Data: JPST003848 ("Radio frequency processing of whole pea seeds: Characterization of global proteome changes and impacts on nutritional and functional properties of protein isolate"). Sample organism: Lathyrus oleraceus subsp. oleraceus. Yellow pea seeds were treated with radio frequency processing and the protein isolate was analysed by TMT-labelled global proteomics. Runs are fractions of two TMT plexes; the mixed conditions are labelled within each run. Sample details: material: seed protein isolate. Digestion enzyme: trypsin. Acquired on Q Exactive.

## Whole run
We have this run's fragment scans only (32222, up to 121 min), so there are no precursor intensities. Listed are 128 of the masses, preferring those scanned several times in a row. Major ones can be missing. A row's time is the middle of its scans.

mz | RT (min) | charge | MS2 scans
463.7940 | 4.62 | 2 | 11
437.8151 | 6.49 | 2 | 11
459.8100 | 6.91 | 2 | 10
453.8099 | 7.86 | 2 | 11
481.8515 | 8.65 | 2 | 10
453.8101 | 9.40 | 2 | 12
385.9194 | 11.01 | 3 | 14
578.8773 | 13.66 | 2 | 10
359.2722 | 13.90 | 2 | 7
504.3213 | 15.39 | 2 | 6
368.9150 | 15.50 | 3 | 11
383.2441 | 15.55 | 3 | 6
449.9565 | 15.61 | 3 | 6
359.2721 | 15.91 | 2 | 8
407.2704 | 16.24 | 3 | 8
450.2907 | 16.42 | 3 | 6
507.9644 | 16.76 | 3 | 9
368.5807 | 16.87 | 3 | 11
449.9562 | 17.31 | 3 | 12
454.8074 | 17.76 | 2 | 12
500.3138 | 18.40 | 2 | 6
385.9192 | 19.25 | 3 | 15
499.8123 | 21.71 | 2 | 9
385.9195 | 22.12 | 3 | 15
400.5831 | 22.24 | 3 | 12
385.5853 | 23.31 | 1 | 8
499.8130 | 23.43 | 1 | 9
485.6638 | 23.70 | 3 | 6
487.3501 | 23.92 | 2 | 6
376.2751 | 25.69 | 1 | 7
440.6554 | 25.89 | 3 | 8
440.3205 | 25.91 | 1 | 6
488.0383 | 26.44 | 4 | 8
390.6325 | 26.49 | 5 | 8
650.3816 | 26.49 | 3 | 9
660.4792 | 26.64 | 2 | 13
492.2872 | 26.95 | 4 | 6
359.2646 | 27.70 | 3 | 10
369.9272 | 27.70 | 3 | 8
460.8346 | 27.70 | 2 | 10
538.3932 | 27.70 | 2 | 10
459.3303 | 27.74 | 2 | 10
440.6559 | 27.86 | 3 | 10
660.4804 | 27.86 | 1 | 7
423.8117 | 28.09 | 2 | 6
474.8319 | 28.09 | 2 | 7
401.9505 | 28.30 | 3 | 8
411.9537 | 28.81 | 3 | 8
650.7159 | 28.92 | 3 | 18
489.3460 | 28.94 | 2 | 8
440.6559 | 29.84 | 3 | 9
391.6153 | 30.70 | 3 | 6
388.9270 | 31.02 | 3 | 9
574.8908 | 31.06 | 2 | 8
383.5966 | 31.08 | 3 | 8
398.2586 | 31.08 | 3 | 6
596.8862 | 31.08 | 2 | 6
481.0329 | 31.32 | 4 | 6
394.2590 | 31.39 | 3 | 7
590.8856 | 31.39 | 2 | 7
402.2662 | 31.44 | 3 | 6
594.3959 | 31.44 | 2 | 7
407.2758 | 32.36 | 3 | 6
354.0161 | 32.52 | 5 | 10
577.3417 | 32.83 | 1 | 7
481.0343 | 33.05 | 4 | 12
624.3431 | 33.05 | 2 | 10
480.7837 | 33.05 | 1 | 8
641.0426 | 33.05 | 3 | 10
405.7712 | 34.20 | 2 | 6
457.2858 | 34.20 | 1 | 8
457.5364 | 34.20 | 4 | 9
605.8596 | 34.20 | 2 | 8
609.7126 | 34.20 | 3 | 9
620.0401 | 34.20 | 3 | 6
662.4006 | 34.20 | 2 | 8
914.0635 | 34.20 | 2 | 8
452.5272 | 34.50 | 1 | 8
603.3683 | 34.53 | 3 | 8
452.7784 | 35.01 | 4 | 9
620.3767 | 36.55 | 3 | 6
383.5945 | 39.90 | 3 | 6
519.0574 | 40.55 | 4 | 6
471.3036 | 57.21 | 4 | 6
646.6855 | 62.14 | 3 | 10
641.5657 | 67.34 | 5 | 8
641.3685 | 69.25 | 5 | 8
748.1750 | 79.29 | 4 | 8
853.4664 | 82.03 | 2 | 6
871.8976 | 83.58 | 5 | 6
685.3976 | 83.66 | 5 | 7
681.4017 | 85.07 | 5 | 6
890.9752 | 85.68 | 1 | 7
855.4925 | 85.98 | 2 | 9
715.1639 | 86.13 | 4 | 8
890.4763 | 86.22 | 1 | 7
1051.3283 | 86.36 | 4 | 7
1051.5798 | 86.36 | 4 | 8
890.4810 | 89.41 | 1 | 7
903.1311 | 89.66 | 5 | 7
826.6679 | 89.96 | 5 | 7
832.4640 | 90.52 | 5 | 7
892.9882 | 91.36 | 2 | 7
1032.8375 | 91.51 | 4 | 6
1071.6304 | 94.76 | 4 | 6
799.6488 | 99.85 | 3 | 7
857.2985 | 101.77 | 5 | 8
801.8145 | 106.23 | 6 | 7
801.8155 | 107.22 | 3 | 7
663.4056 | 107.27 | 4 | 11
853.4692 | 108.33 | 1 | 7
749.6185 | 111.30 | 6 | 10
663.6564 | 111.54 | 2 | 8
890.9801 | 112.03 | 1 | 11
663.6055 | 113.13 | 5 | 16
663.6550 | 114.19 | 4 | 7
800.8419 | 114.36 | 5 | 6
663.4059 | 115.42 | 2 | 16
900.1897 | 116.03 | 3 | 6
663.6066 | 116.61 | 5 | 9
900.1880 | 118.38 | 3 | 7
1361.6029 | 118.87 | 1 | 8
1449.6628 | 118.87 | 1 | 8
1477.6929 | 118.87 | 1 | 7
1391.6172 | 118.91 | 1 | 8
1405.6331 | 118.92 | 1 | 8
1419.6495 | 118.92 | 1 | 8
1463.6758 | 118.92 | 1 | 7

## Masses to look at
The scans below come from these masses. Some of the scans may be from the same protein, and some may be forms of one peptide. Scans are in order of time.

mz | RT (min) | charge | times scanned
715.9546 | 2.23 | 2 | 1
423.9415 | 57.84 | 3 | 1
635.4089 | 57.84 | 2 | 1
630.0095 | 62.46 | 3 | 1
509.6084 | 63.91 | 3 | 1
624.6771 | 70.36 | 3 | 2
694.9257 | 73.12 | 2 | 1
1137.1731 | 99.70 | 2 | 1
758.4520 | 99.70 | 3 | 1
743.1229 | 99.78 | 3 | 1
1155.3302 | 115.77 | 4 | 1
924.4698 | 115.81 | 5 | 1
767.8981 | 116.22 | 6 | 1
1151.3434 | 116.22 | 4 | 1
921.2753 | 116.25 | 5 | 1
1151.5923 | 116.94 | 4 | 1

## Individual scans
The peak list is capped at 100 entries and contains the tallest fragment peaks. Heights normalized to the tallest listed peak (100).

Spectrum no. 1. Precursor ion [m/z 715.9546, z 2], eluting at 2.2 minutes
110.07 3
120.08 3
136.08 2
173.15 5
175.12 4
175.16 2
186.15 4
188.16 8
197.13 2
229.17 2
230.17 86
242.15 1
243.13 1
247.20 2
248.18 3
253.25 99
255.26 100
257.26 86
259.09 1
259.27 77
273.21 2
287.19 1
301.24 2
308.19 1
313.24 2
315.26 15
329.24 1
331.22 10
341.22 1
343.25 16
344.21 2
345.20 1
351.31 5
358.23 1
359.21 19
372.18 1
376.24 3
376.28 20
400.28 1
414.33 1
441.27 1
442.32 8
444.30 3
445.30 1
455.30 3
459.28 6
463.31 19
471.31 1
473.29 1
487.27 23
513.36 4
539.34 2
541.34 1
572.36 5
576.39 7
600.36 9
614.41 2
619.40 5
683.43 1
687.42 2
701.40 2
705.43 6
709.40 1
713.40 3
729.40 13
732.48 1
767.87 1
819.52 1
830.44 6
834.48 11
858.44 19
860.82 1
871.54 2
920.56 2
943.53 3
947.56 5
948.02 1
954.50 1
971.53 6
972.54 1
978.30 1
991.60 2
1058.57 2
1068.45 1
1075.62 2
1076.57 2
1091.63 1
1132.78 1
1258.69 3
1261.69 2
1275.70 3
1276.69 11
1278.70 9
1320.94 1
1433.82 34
Possible peptides: no confident match

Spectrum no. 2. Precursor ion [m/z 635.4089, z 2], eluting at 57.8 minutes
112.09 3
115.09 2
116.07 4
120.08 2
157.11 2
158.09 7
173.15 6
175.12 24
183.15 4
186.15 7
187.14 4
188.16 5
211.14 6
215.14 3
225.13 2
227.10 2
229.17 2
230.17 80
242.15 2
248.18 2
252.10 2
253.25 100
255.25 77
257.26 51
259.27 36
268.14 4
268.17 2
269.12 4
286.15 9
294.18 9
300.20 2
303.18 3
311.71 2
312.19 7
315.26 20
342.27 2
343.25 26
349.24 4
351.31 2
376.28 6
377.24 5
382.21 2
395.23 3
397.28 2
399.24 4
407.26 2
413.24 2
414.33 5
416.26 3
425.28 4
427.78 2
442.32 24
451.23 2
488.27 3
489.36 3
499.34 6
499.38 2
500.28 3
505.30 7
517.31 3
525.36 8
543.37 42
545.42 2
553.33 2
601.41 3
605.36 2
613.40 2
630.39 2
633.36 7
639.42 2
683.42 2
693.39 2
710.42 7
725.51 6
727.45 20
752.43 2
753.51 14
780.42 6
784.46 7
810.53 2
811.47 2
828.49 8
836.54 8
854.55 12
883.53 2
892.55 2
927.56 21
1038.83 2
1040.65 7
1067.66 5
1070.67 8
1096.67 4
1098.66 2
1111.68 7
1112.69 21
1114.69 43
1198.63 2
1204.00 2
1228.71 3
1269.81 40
Possible peptides:
1. [TMT6plex]-LVTPLTLQR: very high
Protein: 40S ribosomal protein S6 (KIW84_072990, A0A9D4VMF3)
Interpreted peaks: immonium R-NH3 112.09 | y1-H2O+ 157.11 | y1-NH3+ 158.09 | y1+ 175.12 | intact tag 230.17 | y2-NH3+ 286.15 | int TPL-H2O 294.18 | y2+ 303.18 | int TPL 312.19 | a1+ 315.26 | b1+ 343.25 | y3-NH3+ 399.24 | int TPLT 413.24 | a2+ 414.33 | y3+ 416.26 | int PLTL 425.28 | b2+ 442.32 | y4-NH3+ 500.28 | y4+ 517.31 | b3-H2O+ 525.36 | b3+ 543.37 | int PLTLQ 553.33 | y5+ 630.39 | y6-NH3+ 710.42 | a5+ 725.51 | y6+ 727.45 | b5+ 753.51 | y7-NH3+ 811.47 | y7+ 828.49 | b6-H2O+ 836.54 | b6+ 854.55 | y8+ 927.56 | parent+ 1269.81

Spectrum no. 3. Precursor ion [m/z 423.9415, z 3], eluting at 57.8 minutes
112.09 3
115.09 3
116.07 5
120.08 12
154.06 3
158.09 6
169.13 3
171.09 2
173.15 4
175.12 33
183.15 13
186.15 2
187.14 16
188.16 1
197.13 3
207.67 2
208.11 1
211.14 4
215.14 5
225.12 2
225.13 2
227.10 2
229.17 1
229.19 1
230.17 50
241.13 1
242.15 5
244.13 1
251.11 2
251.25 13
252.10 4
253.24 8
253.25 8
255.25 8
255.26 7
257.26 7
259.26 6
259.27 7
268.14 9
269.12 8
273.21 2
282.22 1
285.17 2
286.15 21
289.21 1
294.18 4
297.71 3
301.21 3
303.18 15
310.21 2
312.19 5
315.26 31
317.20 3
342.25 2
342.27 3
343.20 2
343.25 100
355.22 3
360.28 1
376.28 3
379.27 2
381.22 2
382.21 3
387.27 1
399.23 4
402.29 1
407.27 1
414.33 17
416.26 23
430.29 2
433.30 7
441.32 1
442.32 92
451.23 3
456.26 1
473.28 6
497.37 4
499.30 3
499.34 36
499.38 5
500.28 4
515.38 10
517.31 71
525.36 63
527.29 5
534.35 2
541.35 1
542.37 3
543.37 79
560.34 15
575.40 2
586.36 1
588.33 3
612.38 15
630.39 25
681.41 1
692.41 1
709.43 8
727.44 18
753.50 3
The same neutral mass as scan 2, at another charge and at about the same time. Recurring here: that scan's b3+, b5+, y1+, y2+, y3+, y4+, y5+ and y6+.
Possible peptides:
1. [TMT6plex]-LVTPLTLQR: very high
Protein: 40S ribosomal protein S6 (KIW84_072990, A0A9D4VMF3)
Interpreted peaks: immonium R-NH3 112.09 | y1-NH3+ 158.09 | y1+ 175.12 | int PL-CO 183.15 | int LT-CO 187.14 | int LT-H2O 197.13 | int PL 211.14 | int LT 215.14 | intact tag 230.17 | int LQ 242.15 | y2-H2O+ 285.17 | y2-NH3+ 286.15 | int TPL-H2O 294.18 | y2+ 303.18 | int TPL 312.19 | a1+ 315.26 | int TLQ 343.20 | b1+ 343.25 | y6-H2O++ 355.22 | y3-NH3+ 399.23 | a2+ 414.33 | y3+ 416.26 | b2+ 442.32 | y4-H2O+ 499.30 | y4-NH3+ 500.28 | a3+ 515.38 | y4+ 517.31 | b3-H2O+ 525.36 | b3+ 543.37 | y5-H2O+ 612.38 | y5+ 630.39 | y6-H2O+ 709.43 | y6+ 727.44 | b5+ 753.50

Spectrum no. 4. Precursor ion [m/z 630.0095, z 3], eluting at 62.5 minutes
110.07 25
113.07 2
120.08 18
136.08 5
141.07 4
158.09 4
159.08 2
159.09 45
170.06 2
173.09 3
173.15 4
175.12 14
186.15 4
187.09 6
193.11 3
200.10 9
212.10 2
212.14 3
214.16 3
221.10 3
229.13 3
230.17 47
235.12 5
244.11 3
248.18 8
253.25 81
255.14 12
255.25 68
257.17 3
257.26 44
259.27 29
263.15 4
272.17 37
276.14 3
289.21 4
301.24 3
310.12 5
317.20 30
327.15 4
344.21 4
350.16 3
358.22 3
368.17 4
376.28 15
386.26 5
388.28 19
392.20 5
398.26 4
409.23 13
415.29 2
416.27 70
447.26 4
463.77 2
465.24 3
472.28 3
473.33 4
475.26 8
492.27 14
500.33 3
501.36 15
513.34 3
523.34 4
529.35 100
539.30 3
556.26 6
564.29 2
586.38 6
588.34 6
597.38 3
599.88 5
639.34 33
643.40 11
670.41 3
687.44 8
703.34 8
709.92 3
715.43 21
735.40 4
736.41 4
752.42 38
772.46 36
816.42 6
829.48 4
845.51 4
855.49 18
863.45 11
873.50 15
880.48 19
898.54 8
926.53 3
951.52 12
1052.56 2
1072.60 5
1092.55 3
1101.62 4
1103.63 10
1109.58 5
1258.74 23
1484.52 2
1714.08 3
Possible peptides:
1. [TMT6plex]-SVLWGTAQLFM[Oxidation]HPR: very high
Protein: Xylose isomerase (KIW84_040385, A0A9D4XA28)
Interpreted peaks: immonium H 110.07 | immonium F 120.08 | int GT-H2O 141.07 | y1-NH3+ 158.09 | int GT 159.08 | immonium W 159.09 | int TA 173.09 | y1+ 175.12 | int AQ 200.10 | intact tag 230.17 | int HP 235.12 | int WG 244.11 | y2-NH3+ 255.14 | y2+ 272.17 | a1+ 289.21 | b1+ 317.20 | a2+ 388.28 | y3-NH3+ 392.20 | b2-H2O+ 398.26 | y3+ 409.23 | b2+ 416.27 | y4-CH4SO+ 492.27 | a3+ 501.36 | b3+ 529.35 | y4+ 556.26 | y5-CH4SO+ 639.34 | a4+ 687.44 | y5+ 703.34 | b4+ 715.43 | y6-CH4SO+ 752.42 | b5+ 772.46 | y6+ 816.42 | a6+ 845.51 | b6-H2O+ 855.49 | b6+ 873.50 | y7-CH4SO+ 880.48 | b7-H2O+ 926.53 | y8-CH4SO+ 951.52 | y9-CH4SO+ 1052.56 | b8+ 1072.60 | y10-CH4SO+ 1109.58

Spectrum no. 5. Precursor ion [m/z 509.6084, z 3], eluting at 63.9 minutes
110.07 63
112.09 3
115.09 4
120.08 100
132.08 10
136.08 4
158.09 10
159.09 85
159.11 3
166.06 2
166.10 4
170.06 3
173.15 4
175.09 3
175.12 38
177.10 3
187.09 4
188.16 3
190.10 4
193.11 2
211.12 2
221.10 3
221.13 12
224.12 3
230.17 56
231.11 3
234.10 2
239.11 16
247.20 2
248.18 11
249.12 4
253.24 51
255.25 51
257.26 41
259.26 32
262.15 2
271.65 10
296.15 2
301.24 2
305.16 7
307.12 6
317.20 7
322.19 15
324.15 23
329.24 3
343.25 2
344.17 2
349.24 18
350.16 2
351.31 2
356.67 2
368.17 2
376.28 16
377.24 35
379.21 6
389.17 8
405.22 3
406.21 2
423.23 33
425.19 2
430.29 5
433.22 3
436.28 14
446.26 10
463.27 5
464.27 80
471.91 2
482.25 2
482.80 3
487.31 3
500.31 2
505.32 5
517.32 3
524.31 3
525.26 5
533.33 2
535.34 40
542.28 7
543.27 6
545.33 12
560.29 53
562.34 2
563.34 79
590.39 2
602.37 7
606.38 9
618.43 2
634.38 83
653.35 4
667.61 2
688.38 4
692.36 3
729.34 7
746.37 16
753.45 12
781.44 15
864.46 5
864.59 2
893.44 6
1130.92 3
Possible peptides:
1. [TMT6plex]-FSVAFWHTFR: very high
Protein: Xylose isomerase (KIW84_040385, A0A9D4XA28)
Interpreted peaks: immonium H 110.07 | immonium R-NH3 112.09 | immonium F 120.08 | y1-NH3+ 158.09 | immonium W 159.09 | y1+ 175.12 | int HT-CO 211.12 | int HT-H2O 221.10 | int TF-CO 221.13 | intact tag 230.17 | int TF-H2O 231.11 | int HT 239.11 | int TF 249.12 | y4-H2O++ 271.65 | int WH-CO 296.15 | y2-NH3+ 305.16 | y2+ 322.19 | int WH 324.15 | a1+ 349.24 | b1+ 377.24 | y3-H2O+ 405.22 | y3-NH3+ 406.21 | y3+ 423.23 | int WHT 425.19 | a2+ 436.28 | b2-H2O+ 446.26 | b2+ 464.27 | a3+ 535.34 | y4-H2O+ 542.28 | y4-NH3+ 543.27 | b3-H2O+ 545.33 | y4+ 560.29 | b3+ 563.34 | a4+ 606.38 | b4+ 634.38 | y5-NH3+ 729.34 | y5+ 746.37 | a5+ 753.45 | b5+ 781.44 | y6+ 893.44

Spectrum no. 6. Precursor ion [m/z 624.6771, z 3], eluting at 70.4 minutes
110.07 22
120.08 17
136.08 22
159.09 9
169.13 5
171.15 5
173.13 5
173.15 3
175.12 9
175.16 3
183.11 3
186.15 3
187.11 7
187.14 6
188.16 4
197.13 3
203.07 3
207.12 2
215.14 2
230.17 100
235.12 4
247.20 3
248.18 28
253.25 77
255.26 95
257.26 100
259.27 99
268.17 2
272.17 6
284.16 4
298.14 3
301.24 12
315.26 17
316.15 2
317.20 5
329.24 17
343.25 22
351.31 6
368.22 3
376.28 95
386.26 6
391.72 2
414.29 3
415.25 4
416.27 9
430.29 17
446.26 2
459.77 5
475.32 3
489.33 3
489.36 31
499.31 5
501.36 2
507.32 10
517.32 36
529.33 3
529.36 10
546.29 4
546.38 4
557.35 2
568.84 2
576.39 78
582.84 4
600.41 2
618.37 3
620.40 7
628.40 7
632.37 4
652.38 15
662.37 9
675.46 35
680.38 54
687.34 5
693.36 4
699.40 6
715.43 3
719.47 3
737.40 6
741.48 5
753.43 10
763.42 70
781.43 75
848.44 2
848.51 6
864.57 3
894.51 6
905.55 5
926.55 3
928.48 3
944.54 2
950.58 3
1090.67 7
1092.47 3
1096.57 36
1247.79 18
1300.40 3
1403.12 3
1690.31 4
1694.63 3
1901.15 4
Compared with scan 4, the neutral mass is about 16.00 Da lighter. Recurring here: that scan's b1+, b2+, b3+, b4+, y1+ and y2+. Shifted by that mass: scan 4's y5+ to 687.34.
Possible peptides:
1. [TMT6plex]-SVLWGTAQLFMHPR: high
Protein: Xylose isomerase (KIW84_040385, A0A9D4XA28)
Interpreted peaks: immonium H 110.07 | immonium F 120.08 | immonium W 159.09 | y1+ 175.12 | intact tag 230.17 | y2+ 272.17 | b1+ 317.20 | b2+ 416.27 | a3+ 501.36 | b3+ 529.36 | y5+ 687.34 | b4+ 715.43 | y7+ 928.48 | b7+ 944.54

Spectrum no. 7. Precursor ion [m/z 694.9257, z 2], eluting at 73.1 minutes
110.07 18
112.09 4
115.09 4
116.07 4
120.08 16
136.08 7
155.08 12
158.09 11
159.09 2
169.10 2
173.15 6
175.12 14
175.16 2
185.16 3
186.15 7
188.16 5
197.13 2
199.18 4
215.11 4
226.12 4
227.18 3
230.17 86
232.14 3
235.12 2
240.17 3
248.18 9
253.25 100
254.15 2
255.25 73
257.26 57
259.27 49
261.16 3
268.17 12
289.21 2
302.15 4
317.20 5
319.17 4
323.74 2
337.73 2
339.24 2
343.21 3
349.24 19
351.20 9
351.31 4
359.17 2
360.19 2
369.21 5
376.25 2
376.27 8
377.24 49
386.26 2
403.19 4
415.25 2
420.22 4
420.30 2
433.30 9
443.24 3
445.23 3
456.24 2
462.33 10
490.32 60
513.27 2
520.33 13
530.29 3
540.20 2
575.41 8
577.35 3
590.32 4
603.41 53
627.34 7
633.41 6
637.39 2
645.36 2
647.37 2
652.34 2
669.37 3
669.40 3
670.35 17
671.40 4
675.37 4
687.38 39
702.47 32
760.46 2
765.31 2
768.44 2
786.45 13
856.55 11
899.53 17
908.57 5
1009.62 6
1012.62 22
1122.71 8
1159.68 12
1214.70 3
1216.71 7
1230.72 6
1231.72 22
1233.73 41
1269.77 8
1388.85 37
Possible peptides:
1. [TMT6plex]-FLIVPGLTSGR: very high
Protein: Selenium-binding protein 2 (KIW84_052951, A0A9D5AFY2)
Interpreted peaks: immonium R-NH3 112.09 | immonium F 120.08 | y1-NH3+ 158.09 | y1+ 175.12 | y2-NH3+ 215.11 | intact tag 230.17 | y2+ 232.14 | int VPG 254.15 | int PGL 268.17 | y3-NH3+ 302.15 | y3+ 319.17 | a1+ 349.24 | int PGLT 369.21 | b1+ 377.24 | y4-NH3+ 403.19 | y4+ 420.22 | int PGLTS 456.24 | a2+ 462.33 | b2+ 490.32 | int PGLTSG 513.27 | a3+ 575.41 | y6+ 590.32 | b3+ 603.41 | y7-H2O+ 669.37 | y7-NH3+ 670.35 | y7+ 687.38 | b4+ 702.47 | y8-H2O+ 768.44 | y8+ 786.45 | b6+ 856.55 | y9+ 899.53 | y10+ 1012.62 | parent+ 1388.85

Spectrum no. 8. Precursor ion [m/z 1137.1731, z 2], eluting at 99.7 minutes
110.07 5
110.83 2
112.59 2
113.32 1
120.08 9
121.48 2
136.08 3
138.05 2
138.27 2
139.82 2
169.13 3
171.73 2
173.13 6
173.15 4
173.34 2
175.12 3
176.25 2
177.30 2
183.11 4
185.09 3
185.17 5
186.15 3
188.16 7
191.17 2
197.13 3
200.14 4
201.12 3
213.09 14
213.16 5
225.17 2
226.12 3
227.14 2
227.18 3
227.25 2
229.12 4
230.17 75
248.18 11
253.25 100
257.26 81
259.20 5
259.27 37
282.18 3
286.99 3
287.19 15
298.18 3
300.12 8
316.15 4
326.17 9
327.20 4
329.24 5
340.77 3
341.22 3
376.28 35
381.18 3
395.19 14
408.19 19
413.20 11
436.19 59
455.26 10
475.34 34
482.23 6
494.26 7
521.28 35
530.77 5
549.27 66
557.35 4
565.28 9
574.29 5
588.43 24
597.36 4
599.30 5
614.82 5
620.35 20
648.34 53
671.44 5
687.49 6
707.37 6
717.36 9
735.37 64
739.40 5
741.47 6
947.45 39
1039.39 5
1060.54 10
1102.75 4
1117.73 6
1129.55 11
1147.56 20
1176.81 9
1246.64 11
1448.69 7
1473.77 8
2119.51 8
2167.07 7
Possible peptides:
1. [+229.1629]-GC[+45.9877]IVSPDLSVLNLVIVK[+229.1629]: high
Protein: 40S ribosomal protein S6 (KIW84_072990, A0A9D4VMF3)
Interpreted peaks: int LS-CO 173.13 | int LS-H2O 183.11 | int SP 185.09 | int IV-CO 185.17 | int LS 201.12 | int PD 213.09 | int IV 213.16 | int DL 229.12 | intact tag 230.17 | a1+ 259.20 | b1+ 287.19 | int SPD 300.12 | int DLS 316.15 | int PDL 326.17 | int VLN 327.20 | int LNL 341.22 | y1+ 376.28 | a2+ 408.19 | int SPDL 413.20 | b2+ 436.19 | y2+ 475.34 | a3+ 521.28 | b3+ 549.27 | y3+ 588.43 | a4+ 620.35 | b4+ 648.34 | y4+ 687.49 | a5+ 707.37 | b5-H2O+ 717.36 | b5+ 735.37 | b7+ 947.45 | b8+ 1060.54 | b9-H2O+ 1129.55 | b9+ 1147.56 | b10+ 1246.64 | b12+ 1473.77

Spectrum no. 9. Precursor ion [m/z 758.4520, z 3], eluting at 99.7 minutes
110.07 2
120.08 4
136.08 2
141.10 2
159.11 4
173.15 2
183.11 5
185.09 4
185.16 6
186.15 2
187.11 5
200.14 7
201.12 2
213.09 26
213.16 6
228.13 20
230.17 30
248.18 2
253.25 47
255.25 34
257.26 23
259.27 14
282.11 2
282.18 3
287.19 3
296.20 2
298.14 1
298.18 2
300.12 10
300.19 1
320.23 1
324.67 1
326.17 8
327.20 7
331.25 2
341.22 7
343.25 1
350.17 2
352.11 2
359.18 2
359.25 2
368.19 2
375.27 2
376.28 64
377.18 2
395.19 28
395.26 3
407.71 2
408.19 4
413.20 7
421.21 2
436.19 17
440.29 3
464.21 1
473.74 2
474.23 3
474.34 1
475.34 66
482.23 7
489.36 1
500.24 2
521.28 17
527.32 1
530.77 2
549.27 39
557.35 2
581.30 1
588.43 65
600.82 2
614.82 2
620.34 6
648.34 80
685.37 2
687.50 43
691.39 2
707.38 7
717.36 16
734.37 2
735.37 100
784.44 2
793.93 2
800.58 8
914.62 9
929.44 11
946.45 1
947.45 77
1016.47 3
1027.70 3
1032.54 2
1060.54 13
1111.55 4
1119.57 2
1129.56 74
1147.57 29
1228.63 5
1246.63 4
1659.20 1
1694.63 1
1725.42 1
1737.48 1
Same neutral mass as scan 8, in a different charge state and at about the same time. The peaks in common include that scan's b7+, b8+, b9+, b10+, y1+, y2+, y3+ and y4+.
Possible peptides:
1. [+229.1629]-GC[+45.9877]IVSPDLSVLNLVIVK[+229.1629]: high
Protein: 40S ribosomal protein S6 (KIW84_072990, A0A9D4VMF3)
Interpreted peaks: int VS-CO 159.11 | int LS-H2O 183.11 | int SP 185.09 | int IV-CO 185.16 | int VS 187.11 | int LN-CO 200.14 | int LS 201.12 | int PD 213.09 | int IV 213.16 | int LN 228.13 | intact tag 230.17 | int SPD-H2O 282.11 | int IVS-H2O 282.18 | b1+ 287.19 | int SPD 300.12 | int IVS 300.19 | int PDL 326.17 | int VLN 327.20 | int LNL 341.22 | y1-NH3+ 359.25 | y1+ 376.28 | a2+ 408.19 | int SPDL 413.20 | b2+ 436.19 | int VLNL 440.29 | y2+ 475.34 | a3+ 521.28 | b3+ 549.27 | y3+ 588.43 | a4+ 620.34 | b4+ 648.34 | y4+ 687.50 | a5+ 707.38 | b5-H2O+ 717.36 | b5+ 735.37 | y5+ 800.58 | y6+ 914.62 | b7-H2O+ 929.44 | b7+ 947.45 | y7+ 1027.70 | a8+ 1032.54 | b8+ 1060.54 | a9+ 1119.57 | b9-H2O+ 1129.56 | b9+ 1147.57 | b10-H2O+ 1228.63 | b10+ 1246.63

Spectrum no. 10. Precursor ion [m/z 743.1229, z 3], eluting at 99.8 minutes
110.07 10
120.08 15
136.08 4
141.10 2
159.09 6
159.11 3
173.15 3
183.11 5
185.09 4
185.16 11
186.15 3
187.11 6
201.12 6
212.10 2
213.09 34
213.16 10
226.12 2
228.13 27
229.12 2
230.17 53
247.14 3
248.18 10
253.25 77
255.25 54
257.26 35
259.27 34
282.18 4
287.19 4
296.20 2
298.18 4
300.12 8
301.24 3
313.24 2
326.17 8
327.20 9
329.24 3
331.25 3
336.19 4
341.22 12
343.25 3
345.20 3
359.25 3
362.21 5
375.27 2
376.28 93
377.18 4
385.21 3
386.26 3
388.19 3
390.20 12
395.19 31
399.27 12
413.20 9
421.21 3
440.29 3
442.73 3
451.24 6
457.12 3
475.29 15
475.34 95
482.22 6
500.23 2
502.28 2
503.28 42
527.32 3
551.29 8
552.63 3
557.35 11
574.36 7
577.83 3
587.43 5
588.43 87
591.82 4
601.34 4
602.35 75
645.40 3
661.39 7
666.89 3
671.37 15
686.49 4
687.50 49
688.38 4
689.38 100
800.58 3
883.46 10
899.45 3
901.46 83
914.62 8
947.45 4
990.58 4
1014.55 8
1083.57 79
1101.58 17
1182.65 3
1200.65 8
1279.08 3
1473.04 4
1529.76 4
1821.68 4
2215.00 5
Compared with scan 8, the neutral mass is about 45.98 Da lighter. The peaks in common include scan 8's b1+, y1+, y2+, y3+ and y4+. Shifted by that mass: that scan's b2+ to 390.20, b3+ to 503.28, b4+ to 602.35, b5+ to 689.38, b7+ to 901.46.
Possible peptides:
1. [+229.1629]-GCIVSPDLSVLNLVIVK[+229.1629]: high
Protein: 40S ribosomal protein S6 (KIW84_072990, A0A9D4VMF3)
Interpreted peaks: int VS-CO 159.11 | int LS-H2O 183.11 | int SP 185.09 | int IV-CO 185.16 | int VS 187.11 | int LS 201.12 | int PD 213.09 | int IV 213.16 | int LN 228.13 | int DL 229.12 | intact tag 230.17 | b1+ 287.19 | int SPD 300.12 | int PDL 326.17 | int VLN 327.20 | int LNL 341.22 | y1-NH3+ 359.25 | a2+ 362.21 | y1+ 376.28 | b2+ 390.20 | int SPDL 413.20 | int VLNL 440.29 | a3+ 475.29 | y2+ 475.34 | b3+ 503.28 | a4+ 574.36 | y3+ 588.43 | b4+ 602.35 | a5+ 661.39 | b5-H2O+ 671.37 | y4+ 687.50 | b5+ 689.38 | y5+ 800.58 | b7-H2O+ 883.46 | b7+ 901.46 | y6+ 914.62 | b8+ 1014.55 | b9-H2O+ 1083.57 | b9+ 1101.58 | b10-H2O+ 1182.65 | b10+ 1200.65

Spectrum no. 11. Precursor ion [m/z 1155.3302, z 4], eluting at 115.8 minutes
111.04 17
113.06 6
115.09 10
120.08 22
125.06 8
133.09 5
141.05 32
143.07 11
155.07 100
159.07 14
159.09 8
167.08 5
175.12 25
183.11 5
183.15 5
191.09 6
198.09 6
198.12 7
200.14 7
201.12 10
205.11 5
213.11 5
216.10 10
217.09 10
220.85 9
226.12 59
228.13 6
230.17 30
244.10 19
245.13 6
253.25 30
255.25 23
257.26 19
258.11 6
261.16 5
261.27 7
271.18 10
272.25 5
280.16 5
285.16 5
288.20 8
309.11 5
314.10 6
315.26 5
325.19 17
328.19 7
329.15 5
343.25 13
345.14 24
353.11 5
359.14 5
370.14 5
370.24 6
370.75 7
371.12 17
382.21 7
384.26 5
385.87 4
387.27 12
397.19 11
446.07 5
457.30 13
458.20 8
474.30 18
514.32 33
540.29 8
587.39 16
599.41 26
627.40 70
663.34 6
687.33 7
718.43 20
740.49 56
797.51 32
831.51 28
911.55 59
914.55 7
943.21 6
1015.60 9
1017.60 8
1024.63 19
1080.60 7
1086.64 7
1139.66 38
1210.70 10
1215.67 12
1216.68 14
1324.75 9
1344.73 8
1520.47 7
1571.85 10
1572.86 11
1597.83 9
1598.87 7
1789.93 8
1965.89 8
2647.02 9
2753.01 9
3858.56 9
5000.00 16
Possible peptides:
1. [TMT6plex]-INGLLGNIDANTGDPQVGWDTDQFLVDIQEATM[Oxidation]IMLSVIR: high
Protein: Xylose isomerase (KIW84_040385, A0A9D4XA28)
Interpreted peaks: immonium F 120.08 | immonium W 159.09 | y1+ 175.12 | intact tag 230.17 | y2-NH3+ 271.18 | int NGL 285.16 | y2+ 288.20 | a1+ 315.26 | int PQV 325.19 | int LVD 328.19 | int QEA 329.15 | b1+ 343.25 | int TDQ 345.14 | int GWD 359.14 | y3-NH3+ 370.24 | int PQVG 382.21 | y3+ 387.27 | b2+ 457.30 | int VGWD 458.20 | y4+ 474.30 | b3+ 514.32 | y5+ 587.39 | a4+ 599.41 | b4+ 627.40 | y6+ 718.43 | b5+ 740.49 | b6+ 797.51 | y7+ 831.51 | b7+ 911.55 | y8-CH4SO+ 914.55 | y9-CH4SO+ 1015.60 | b8+ 1024.63 | y10-CH4SO+ 1086.64 | b9+ 1139.66 | b10+ 1210.70 | y11-CH4SO+ 1215.67 | b11+ 1324.75 | y14-CH4SO+ 1571.85 | y14-CH4SO+ iso1 1572.86 | b14+ 1597.83

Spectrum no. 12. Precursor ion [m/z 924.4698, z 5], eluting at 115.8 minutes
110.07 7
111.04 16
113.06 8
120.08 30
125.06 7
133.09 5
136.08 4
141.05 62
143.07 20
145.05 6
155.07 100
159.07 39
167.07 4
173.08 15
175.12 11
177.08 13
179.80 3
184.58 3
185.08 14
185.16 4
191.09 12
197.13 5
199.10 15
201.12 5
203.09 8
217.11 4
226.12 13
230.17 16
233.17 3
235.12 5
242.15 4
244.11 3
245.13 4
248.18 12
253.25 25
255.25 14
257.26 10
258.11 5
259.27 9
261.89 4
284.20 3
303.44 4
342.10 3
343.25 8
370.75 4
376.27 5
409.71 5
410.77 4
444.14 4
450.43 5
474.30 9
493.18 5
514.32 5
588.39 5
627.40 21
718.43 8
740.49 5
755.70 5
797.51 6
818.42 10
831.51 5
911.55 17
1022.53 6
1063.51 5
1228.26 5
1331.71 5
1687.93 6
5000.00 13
The same neutral mass as scan 11, at another charge and at about the same time. The peaks in common include that scan's b4+, b5+, b6+, b7+, y1+, y4+, y6+ and y7+.
Possible peptides:
1. [TMT6plex]-INGLLGNIDANTGDPQVGWDTDQFLVDIQEATM[Oxidation]IMLSVIR: high
Protein: Xylose isomerase (KIW84_040385, A0A9D4XA28)
Interpreted peaks: immonium F 120.08 | y1+ 175.12 | intact tag 230.17 | b1+ 343.25 | y4+ 474.30 | b3+ 514.32 | b4+ 627.40 | y6+ 718.43 | b5+ 740.49 | b6+ 797.51 | y14++ 818.42 | y7+ 831.51 | b7+ 911.55

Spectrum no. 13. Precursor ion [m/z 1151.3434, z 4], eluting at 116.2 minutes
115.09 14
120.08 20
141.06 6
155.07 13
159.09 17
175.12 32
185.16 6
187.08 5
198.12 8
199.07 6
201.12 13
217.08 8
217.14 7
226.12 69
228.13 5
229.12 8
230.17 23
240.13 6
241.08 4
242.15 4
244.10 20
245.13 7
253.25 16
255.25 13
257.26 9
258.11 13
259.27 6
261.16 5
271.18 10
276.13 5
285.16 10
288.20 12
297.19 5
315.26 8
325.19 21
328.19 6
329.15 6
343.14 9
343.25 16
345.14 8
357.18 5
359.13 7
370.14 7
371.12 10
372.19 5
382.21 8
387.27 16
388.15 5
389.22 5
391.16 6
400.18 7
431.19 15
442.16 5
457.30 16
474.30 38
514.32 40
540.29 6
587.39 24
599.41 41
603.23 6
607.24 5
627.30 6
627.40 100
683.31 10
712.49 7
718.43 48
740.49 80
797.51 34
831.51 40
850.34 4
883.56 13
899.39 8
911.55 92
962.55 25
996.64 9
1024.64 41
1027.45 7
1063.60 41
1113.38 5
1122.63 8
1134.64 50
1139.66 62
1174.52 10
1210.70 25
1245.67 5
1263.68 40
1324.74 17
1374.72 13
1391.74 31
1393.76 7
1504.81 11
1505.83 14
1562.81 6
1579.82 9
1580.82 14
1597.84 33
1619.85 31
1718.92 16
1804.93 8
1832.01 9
Compared with scan 11, the neutral mass is about 15.95 Da lighter. Recurring here: scan 11's b14+, y1+, y2+, y3+, y4+, y5+, y6+ and y7+.
Possible peptides:
1. [TMT6plex]-INGLLGNIDANTGDPQVGWDTDQFLVDIQEATMIMLSVIR: very high
Protein: Xylose isomerase (KIW84_040385, A0A9D4XA28)
Interpreted peaks: immonium F 120.08 | immonium W 159.09 | y1+ 175.12 | int PQ-CO 198.12 | int DT-H2O 199.07 | int LS 201.12 | int DT 217.08 | int MI-CO 217.14 | int PQ 226.12 | int NI 228.13 | int ID 229.12 | intact tag 230.17 | int IQ 242.15 | int MI 245.13 | int QE 258.11 | int FL 261.16 | y2-NH3+ 271.18 | int QF 276.13 | int NGL 285.16 | y2+ 288.20 | a1+ 315.26 | int PQV 325.19 | int LVD 328.19 | int QEA 329.15 | b1+ 343.25 | int TDQ 345.14 | int DIQ 357.18 | int GWD 359.13 | int PQVG 382.21 | y3+ 387.27 | int NTGD 388.15 | int QFL 389.22 | int DQF 391.16 | int GNID 400.18 | b2+ 457.30 | y4+ 474.30 | b3+ 514.32 | y5+ 587.39 | a4+ 599.41 | b4+ 627.40 | int PQVGWD 683.31 | a5+ 712.49 | y6+ 718.43 | b5+ 740.49 | b6+ 797.51 | y7+ 831.51 | a7+ 883.56 | b7+ 911.55 | y8+ 962.55 | a8+ 996.64 | b8+ 1024.64 | y9+ 1063.60 | b9-NH3+ 1122.63 | y10+ 1134.64 | b9+ 1139.66 | b10+ 1210.70 | y11-H2O+ 1245.67 | y11+ 1263.68 | b11+ 1324.74 | y12-NH3+ 1374.72 | y12+ 1391.74 | y13+ 1504.81 | y13+ iso1 1505.83 | b14-H2O+ 1579.82 | b14-NH3+ 1580.82 | b14+ 1597.84 | y14+ 1619.85 | y15+ 1718.92 | b16-H2O+ 1804.93 | y16+ 1832.01

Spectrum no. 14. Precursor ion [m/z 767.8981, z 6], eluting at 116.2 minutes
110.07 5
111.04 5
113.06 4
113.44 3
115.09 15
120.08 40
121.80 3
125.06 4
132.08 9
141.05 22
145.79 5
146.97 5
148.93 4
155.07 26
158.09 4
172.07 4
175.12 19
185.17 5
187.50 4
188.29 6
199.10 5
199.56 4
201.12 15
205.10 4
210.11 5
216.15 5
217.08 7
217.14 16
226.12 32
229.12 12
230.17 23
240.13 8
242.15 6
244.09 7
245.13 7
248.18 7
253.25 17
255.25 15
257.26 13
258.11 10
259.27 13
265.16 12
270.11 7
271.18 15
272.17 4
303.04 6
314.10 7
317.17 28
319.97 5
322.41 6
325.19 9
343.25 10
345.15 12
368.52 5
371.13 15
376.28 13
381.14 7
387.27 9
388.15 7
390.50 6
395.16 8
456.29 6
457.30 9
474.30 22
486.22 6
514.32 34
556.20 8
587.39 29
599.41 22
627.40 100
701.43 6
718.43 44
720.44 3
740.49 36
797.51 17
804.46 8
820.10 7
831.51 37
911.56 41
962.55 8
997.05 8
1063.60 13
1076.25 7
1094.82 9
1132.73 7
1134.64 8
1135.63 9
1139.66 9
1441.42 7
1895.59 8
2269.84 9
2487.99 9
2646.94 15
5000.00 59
The same neutral mass as scan 13, in a different charge state and at about the same time. Recurring here: scan 13's y3+, y4+, y5+, y6+, y7+, y8+, y9+ and y10+.
Possible peptides:
1. [TMT6plex]-INGLLGNIDANTGDPQVGWDTDQFLVDIQEATMIMLSVIR: high
Protein: Xylose isomerase (KIW84_040385, A0A9D4XA28)
Interpreted peaks: immonium F 120.08 | y1-NH3+ 158.09 | int NG 172.07 | y1+ 175.12 | int LS 201.12 | int DT 217.08 | int MI-CO 217.14 | int PQ 226.12 | int ID 229.12 | intact tag 230.17 | int IQ 242.15 | int DQ 244.09 | int MI 245.13 | int QE 258.11 | int GDP 270.11 | y2-NH3+ 271.18 | int PQV 325.19 | b1+ 343.25 | y3+ 387.27 | int NTGD 388.15 | b2+ 457.30 | y4+ 474.30 | int DIQE 486.22 | b3+ 514.32 | y5+ 587.39 | a4+ 599.41 | b4+ 627.40 | y6+ 718.43 | b5+ 740.49 | b6+ 797.51 | y7+ 831.51 | b7+ 911.56 | y8+ 962.55 | y9+ 1063.60 | y10+ 1134.64 | b9+ 1139.66

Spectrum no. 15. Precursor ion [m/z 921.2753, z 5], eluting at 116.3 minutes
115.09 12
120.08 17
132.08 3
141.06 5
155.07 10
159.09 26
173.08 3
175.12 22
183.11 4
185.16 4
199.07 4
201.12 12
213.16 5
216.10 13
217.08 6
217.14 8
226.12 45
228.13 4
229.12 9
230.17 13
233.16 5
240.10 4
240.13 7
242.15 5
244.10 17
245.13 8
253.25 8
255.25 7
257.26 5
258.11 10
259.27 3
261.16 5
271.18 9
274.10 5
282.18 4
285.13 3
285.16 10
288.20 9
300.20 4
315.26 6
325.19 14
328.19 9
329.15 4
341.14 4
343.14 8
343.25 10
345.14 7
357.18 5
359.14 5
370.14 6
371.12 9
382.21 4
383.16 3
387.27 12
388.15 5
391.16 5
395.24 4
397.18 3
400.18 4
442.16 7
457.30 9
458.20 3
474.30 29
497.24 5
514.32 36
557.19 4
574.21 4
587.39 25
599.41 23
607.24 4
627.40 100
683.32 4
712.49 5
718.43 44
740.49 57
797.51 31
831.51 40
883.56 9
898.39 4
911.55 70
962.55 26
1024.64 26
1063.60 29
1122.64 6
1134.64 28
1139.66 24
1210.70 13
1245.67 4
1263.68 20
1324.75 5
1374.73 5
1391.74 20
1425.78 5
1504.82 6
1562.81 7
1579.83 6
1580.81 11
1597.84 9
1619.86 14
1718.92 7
Same neutral mass as scan 13, in a different charge state and at about the same time. Shared peaks include scan 13's y8+, y9+, y10+, y11+, y12+, y13+, y14+ and y15+.
Possible peptides:
1. [TMT6plex]-INGLLGNIDANTGDPQVGWDTDQFLVDIQEATMIMLSVIR: very high
Protein: Xylose isomerase (KIW84_040385, A0A9D4XA28)
Interpreted peaks: immonium F 120.08 | immonium W 159.09 | y1+ 175.12 | int LS-H2O 183.11 | int LV-CO 185.16 | int DT-H2O 199.07 | int LS 201.12 | int LV 213.16 | int NT 216.10 | int DT 217.08 | int MI-CO 217.14 | int PQ 226.12 | int NI 228.13 | int ID 229.12 | intact tag 230.17 | int FL-CO 233.16 | int QE-H2O 240.10 | int IQ 242.15 | int MI 245.13 | int QE 258.11 | int FL 261.16 | y2-NH3+ 271.18 | int TGD 274.10 | int NGL 285.16 | y2+ 288.20 | a1+ 315.26 | int PQV 325.19 | int LVD 328.19 | int QEA 329.15 | int DPQ 341.14 | b1+ 343.25 | int TDQ 345.14 | int DIQ 357.18 | int GWD 359.14 | int PQVG 382.21 | y3+ 387.27 | int NTGD 388.15 | int DQF 391.16 | int GNID 400.18 | b2+ 457.30 | int VGWD 458.20 | y4+ 474.30 | b3+ 514.32 | y5+ 587.39 | a4+ 599.41 | b4+ 627.40 | int PQVGWD 683.32 | a5+ 712.49 | y6+ 718.43 | b5+ 740.49 | b6+ 797.51 | y7+ 831.51 | a7+ 883.56 | b7+ 911.55 | y8+ 962.55 | b8+ 1024.64 | y9+ 1063.60 | b9-NH3+ 1122.64 | y10+ 1134.64 | b9+ 1139.66 | b10+ 1210.70 | y11-H2O+ 1245.67 | y11+ 1263.68 | b11+ 1324.75 | y12+ 1391.74 | b12+ 1425.78 | y13+ 1504.82 | b14-H2O+ 1579.83 | b14-NH3+ 1580.81 | b14+ 1597.84 | y14+ 1619.86 | y15+ 1718.92

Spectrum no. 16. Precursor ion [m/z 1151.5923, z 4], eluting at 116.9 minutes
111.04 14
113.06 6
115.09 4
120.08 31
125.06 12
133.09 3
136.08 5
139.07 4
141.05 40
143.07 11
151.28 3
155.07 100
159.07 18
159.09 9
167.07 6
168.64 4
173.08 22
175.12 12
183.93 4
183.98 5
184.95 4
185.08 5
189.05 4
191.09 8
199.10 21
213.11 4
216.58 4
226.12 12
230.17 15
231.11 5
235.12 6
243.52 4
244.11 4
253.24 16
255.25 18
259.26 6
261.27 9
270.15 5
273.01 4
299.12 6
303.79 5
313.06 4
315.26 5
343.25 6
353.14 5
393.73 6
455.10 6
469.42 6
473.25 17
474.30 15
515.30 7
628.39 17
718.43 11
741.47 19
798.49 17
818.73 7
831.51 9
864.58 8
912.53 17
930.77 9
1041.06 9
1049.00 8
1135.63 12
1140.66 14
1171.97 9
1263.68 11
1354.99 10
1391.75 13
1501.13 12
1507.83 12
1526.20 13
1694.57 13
Relative to scan 14, this peptide measures about 1.00 Da heavier. Recurring here: that scan's b1+, y1+, y4+, y6+ and y7+. Moved by the same mass: scan 14's b3+ to 515.30, b4+ to 628.39, b5+ to 741.47, b6+ to 798.49, b7+ to 912.53.
Possible peptides:
1. [TMT6plex]-IN[Deamidated]GLLGNIDANTGDPQVGWDTDQFLVDIQEATMIMLSVIR: high
Protein: Xylose isomerase (KIW84_040385, A0A9D4XA28)
Interpreted peaks: immonium F 120.08 | immonium W 159.09 | y1+ 175.12 | intact tag 230.17 | a1+ 315.26 | b1+ 343.25 | y4+ 474.30 | b3+ 515.30 | b4+ 628.39 | y6+ 718.43 | b5+ 741.47 | b6+ 798.49 | y7+ 831.51 | b7+ 912.53 | y11+ 1263.68

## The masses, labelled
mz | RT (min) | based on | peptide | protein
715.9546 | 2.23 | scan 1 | unknown | -
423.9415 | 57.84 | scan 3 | [TMT6plex]-LVTPLTLQR | 40S ribosomal protein S6 (A0A9D4VMF3)
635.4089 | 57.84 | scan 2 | [TMT6plex]-LVTPLTLQR | 40S ribosomal protein S6 (A0A9D4VMF3)
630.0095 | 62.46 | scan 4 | [TMT6plex]-SVLWGTAQLFM[Oxidation]HPR | Xylose isomerase (A0A9D4XA28)
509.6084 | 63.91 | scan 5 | [TMT6plex]-FSVAFWHTFR | Xylose isomerase (A0A9D4XA28)
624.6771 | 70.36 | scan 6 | [TMT6plex]-SVLWGTAQLFMHPR | Xylose isomerase (A0A9D4XA28)
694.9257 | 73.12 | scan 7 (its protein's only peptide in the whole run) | [TMT6plex]-FLIVPGLTSGR | Selenium-binding protein 2 (A0A9D5AFY2) (rests on one peptide)
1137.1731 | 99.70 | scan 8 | [+229.1629]-GC[+45.9877]IVSPDLSVLNLVIVK[+229.1629] | 40S ribosomal protein S6 (A0A9D4VMF3)
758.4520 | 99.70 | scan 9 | [+229.1629]-GC[+45.9877]IVSPDLSVLNLVIVK[+229.1629] | 40S ribosomal protein S6 (A0A9D4VMF3)
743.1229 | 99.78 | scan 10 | [+229.1629]-GCIVSPDLSVLNLVIVK[+229.1629] | 40S ribosomal protein S6 (A0A9D4VMF3)
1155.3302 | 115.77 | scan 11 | [TMT6plex]-INGLLGNIDANTGDPQVGWDTDQFLVDIQEATM[Oxidation]IMLSVIR | Xylose isomerase (A0A9D4XA28)
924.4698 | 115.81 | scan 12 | [TMT6plex]-INGLLGNIDANTGDPQVGWDTDQFLVDIQEATM[Oxidation]IMLSVIR | Xylose isomerase (A0A9D4XA28)
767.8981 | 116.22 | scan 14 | [TMT6plex]-INGLLGNIDANTGDPQVGWDTDQFLVDIQEATMIMLSVIR | Xylose isomerase (A0A9D4XA28)
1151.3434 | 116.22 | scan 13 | [TMT6plex]-INGLLGNIDANTGDPQVGWDTDQFLVDIQEATMIMLSVIR | Xylose isomerase (A0A9D4XA28)
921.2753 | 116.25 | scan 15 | [TMT6plex]-INGLLGNIDANTGDPQVGWDTDQFLVDIQEATMIMLSVIR | Xylose isomerase (A0A9D4XA28)
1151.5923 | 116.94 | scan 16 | [TMT6plex]-IN[Deamidated]GLLGNIDANTGDPQVGWDTDQFLVDIQEATMIMLSVIR | Xylose isomerase (A0A9D4XA28)

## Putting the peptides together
- Scans 2, 3, 8, 9 and 10: 2 peptides of 40S ribosomal protein S6 (KIW84_072990, A0A9D4VMF3). These scans cover residues 101-117 and 183-191 of its 249 residues.
- Scans 4, 5, 6, 11, 12, 13, 14, 15 and 16: 3 peptides of Xylose isomerase (KIW84_040385, A0A9D4XA28). These scans cover residues 87-96, 179-192 and 331-370 of its 479 residues.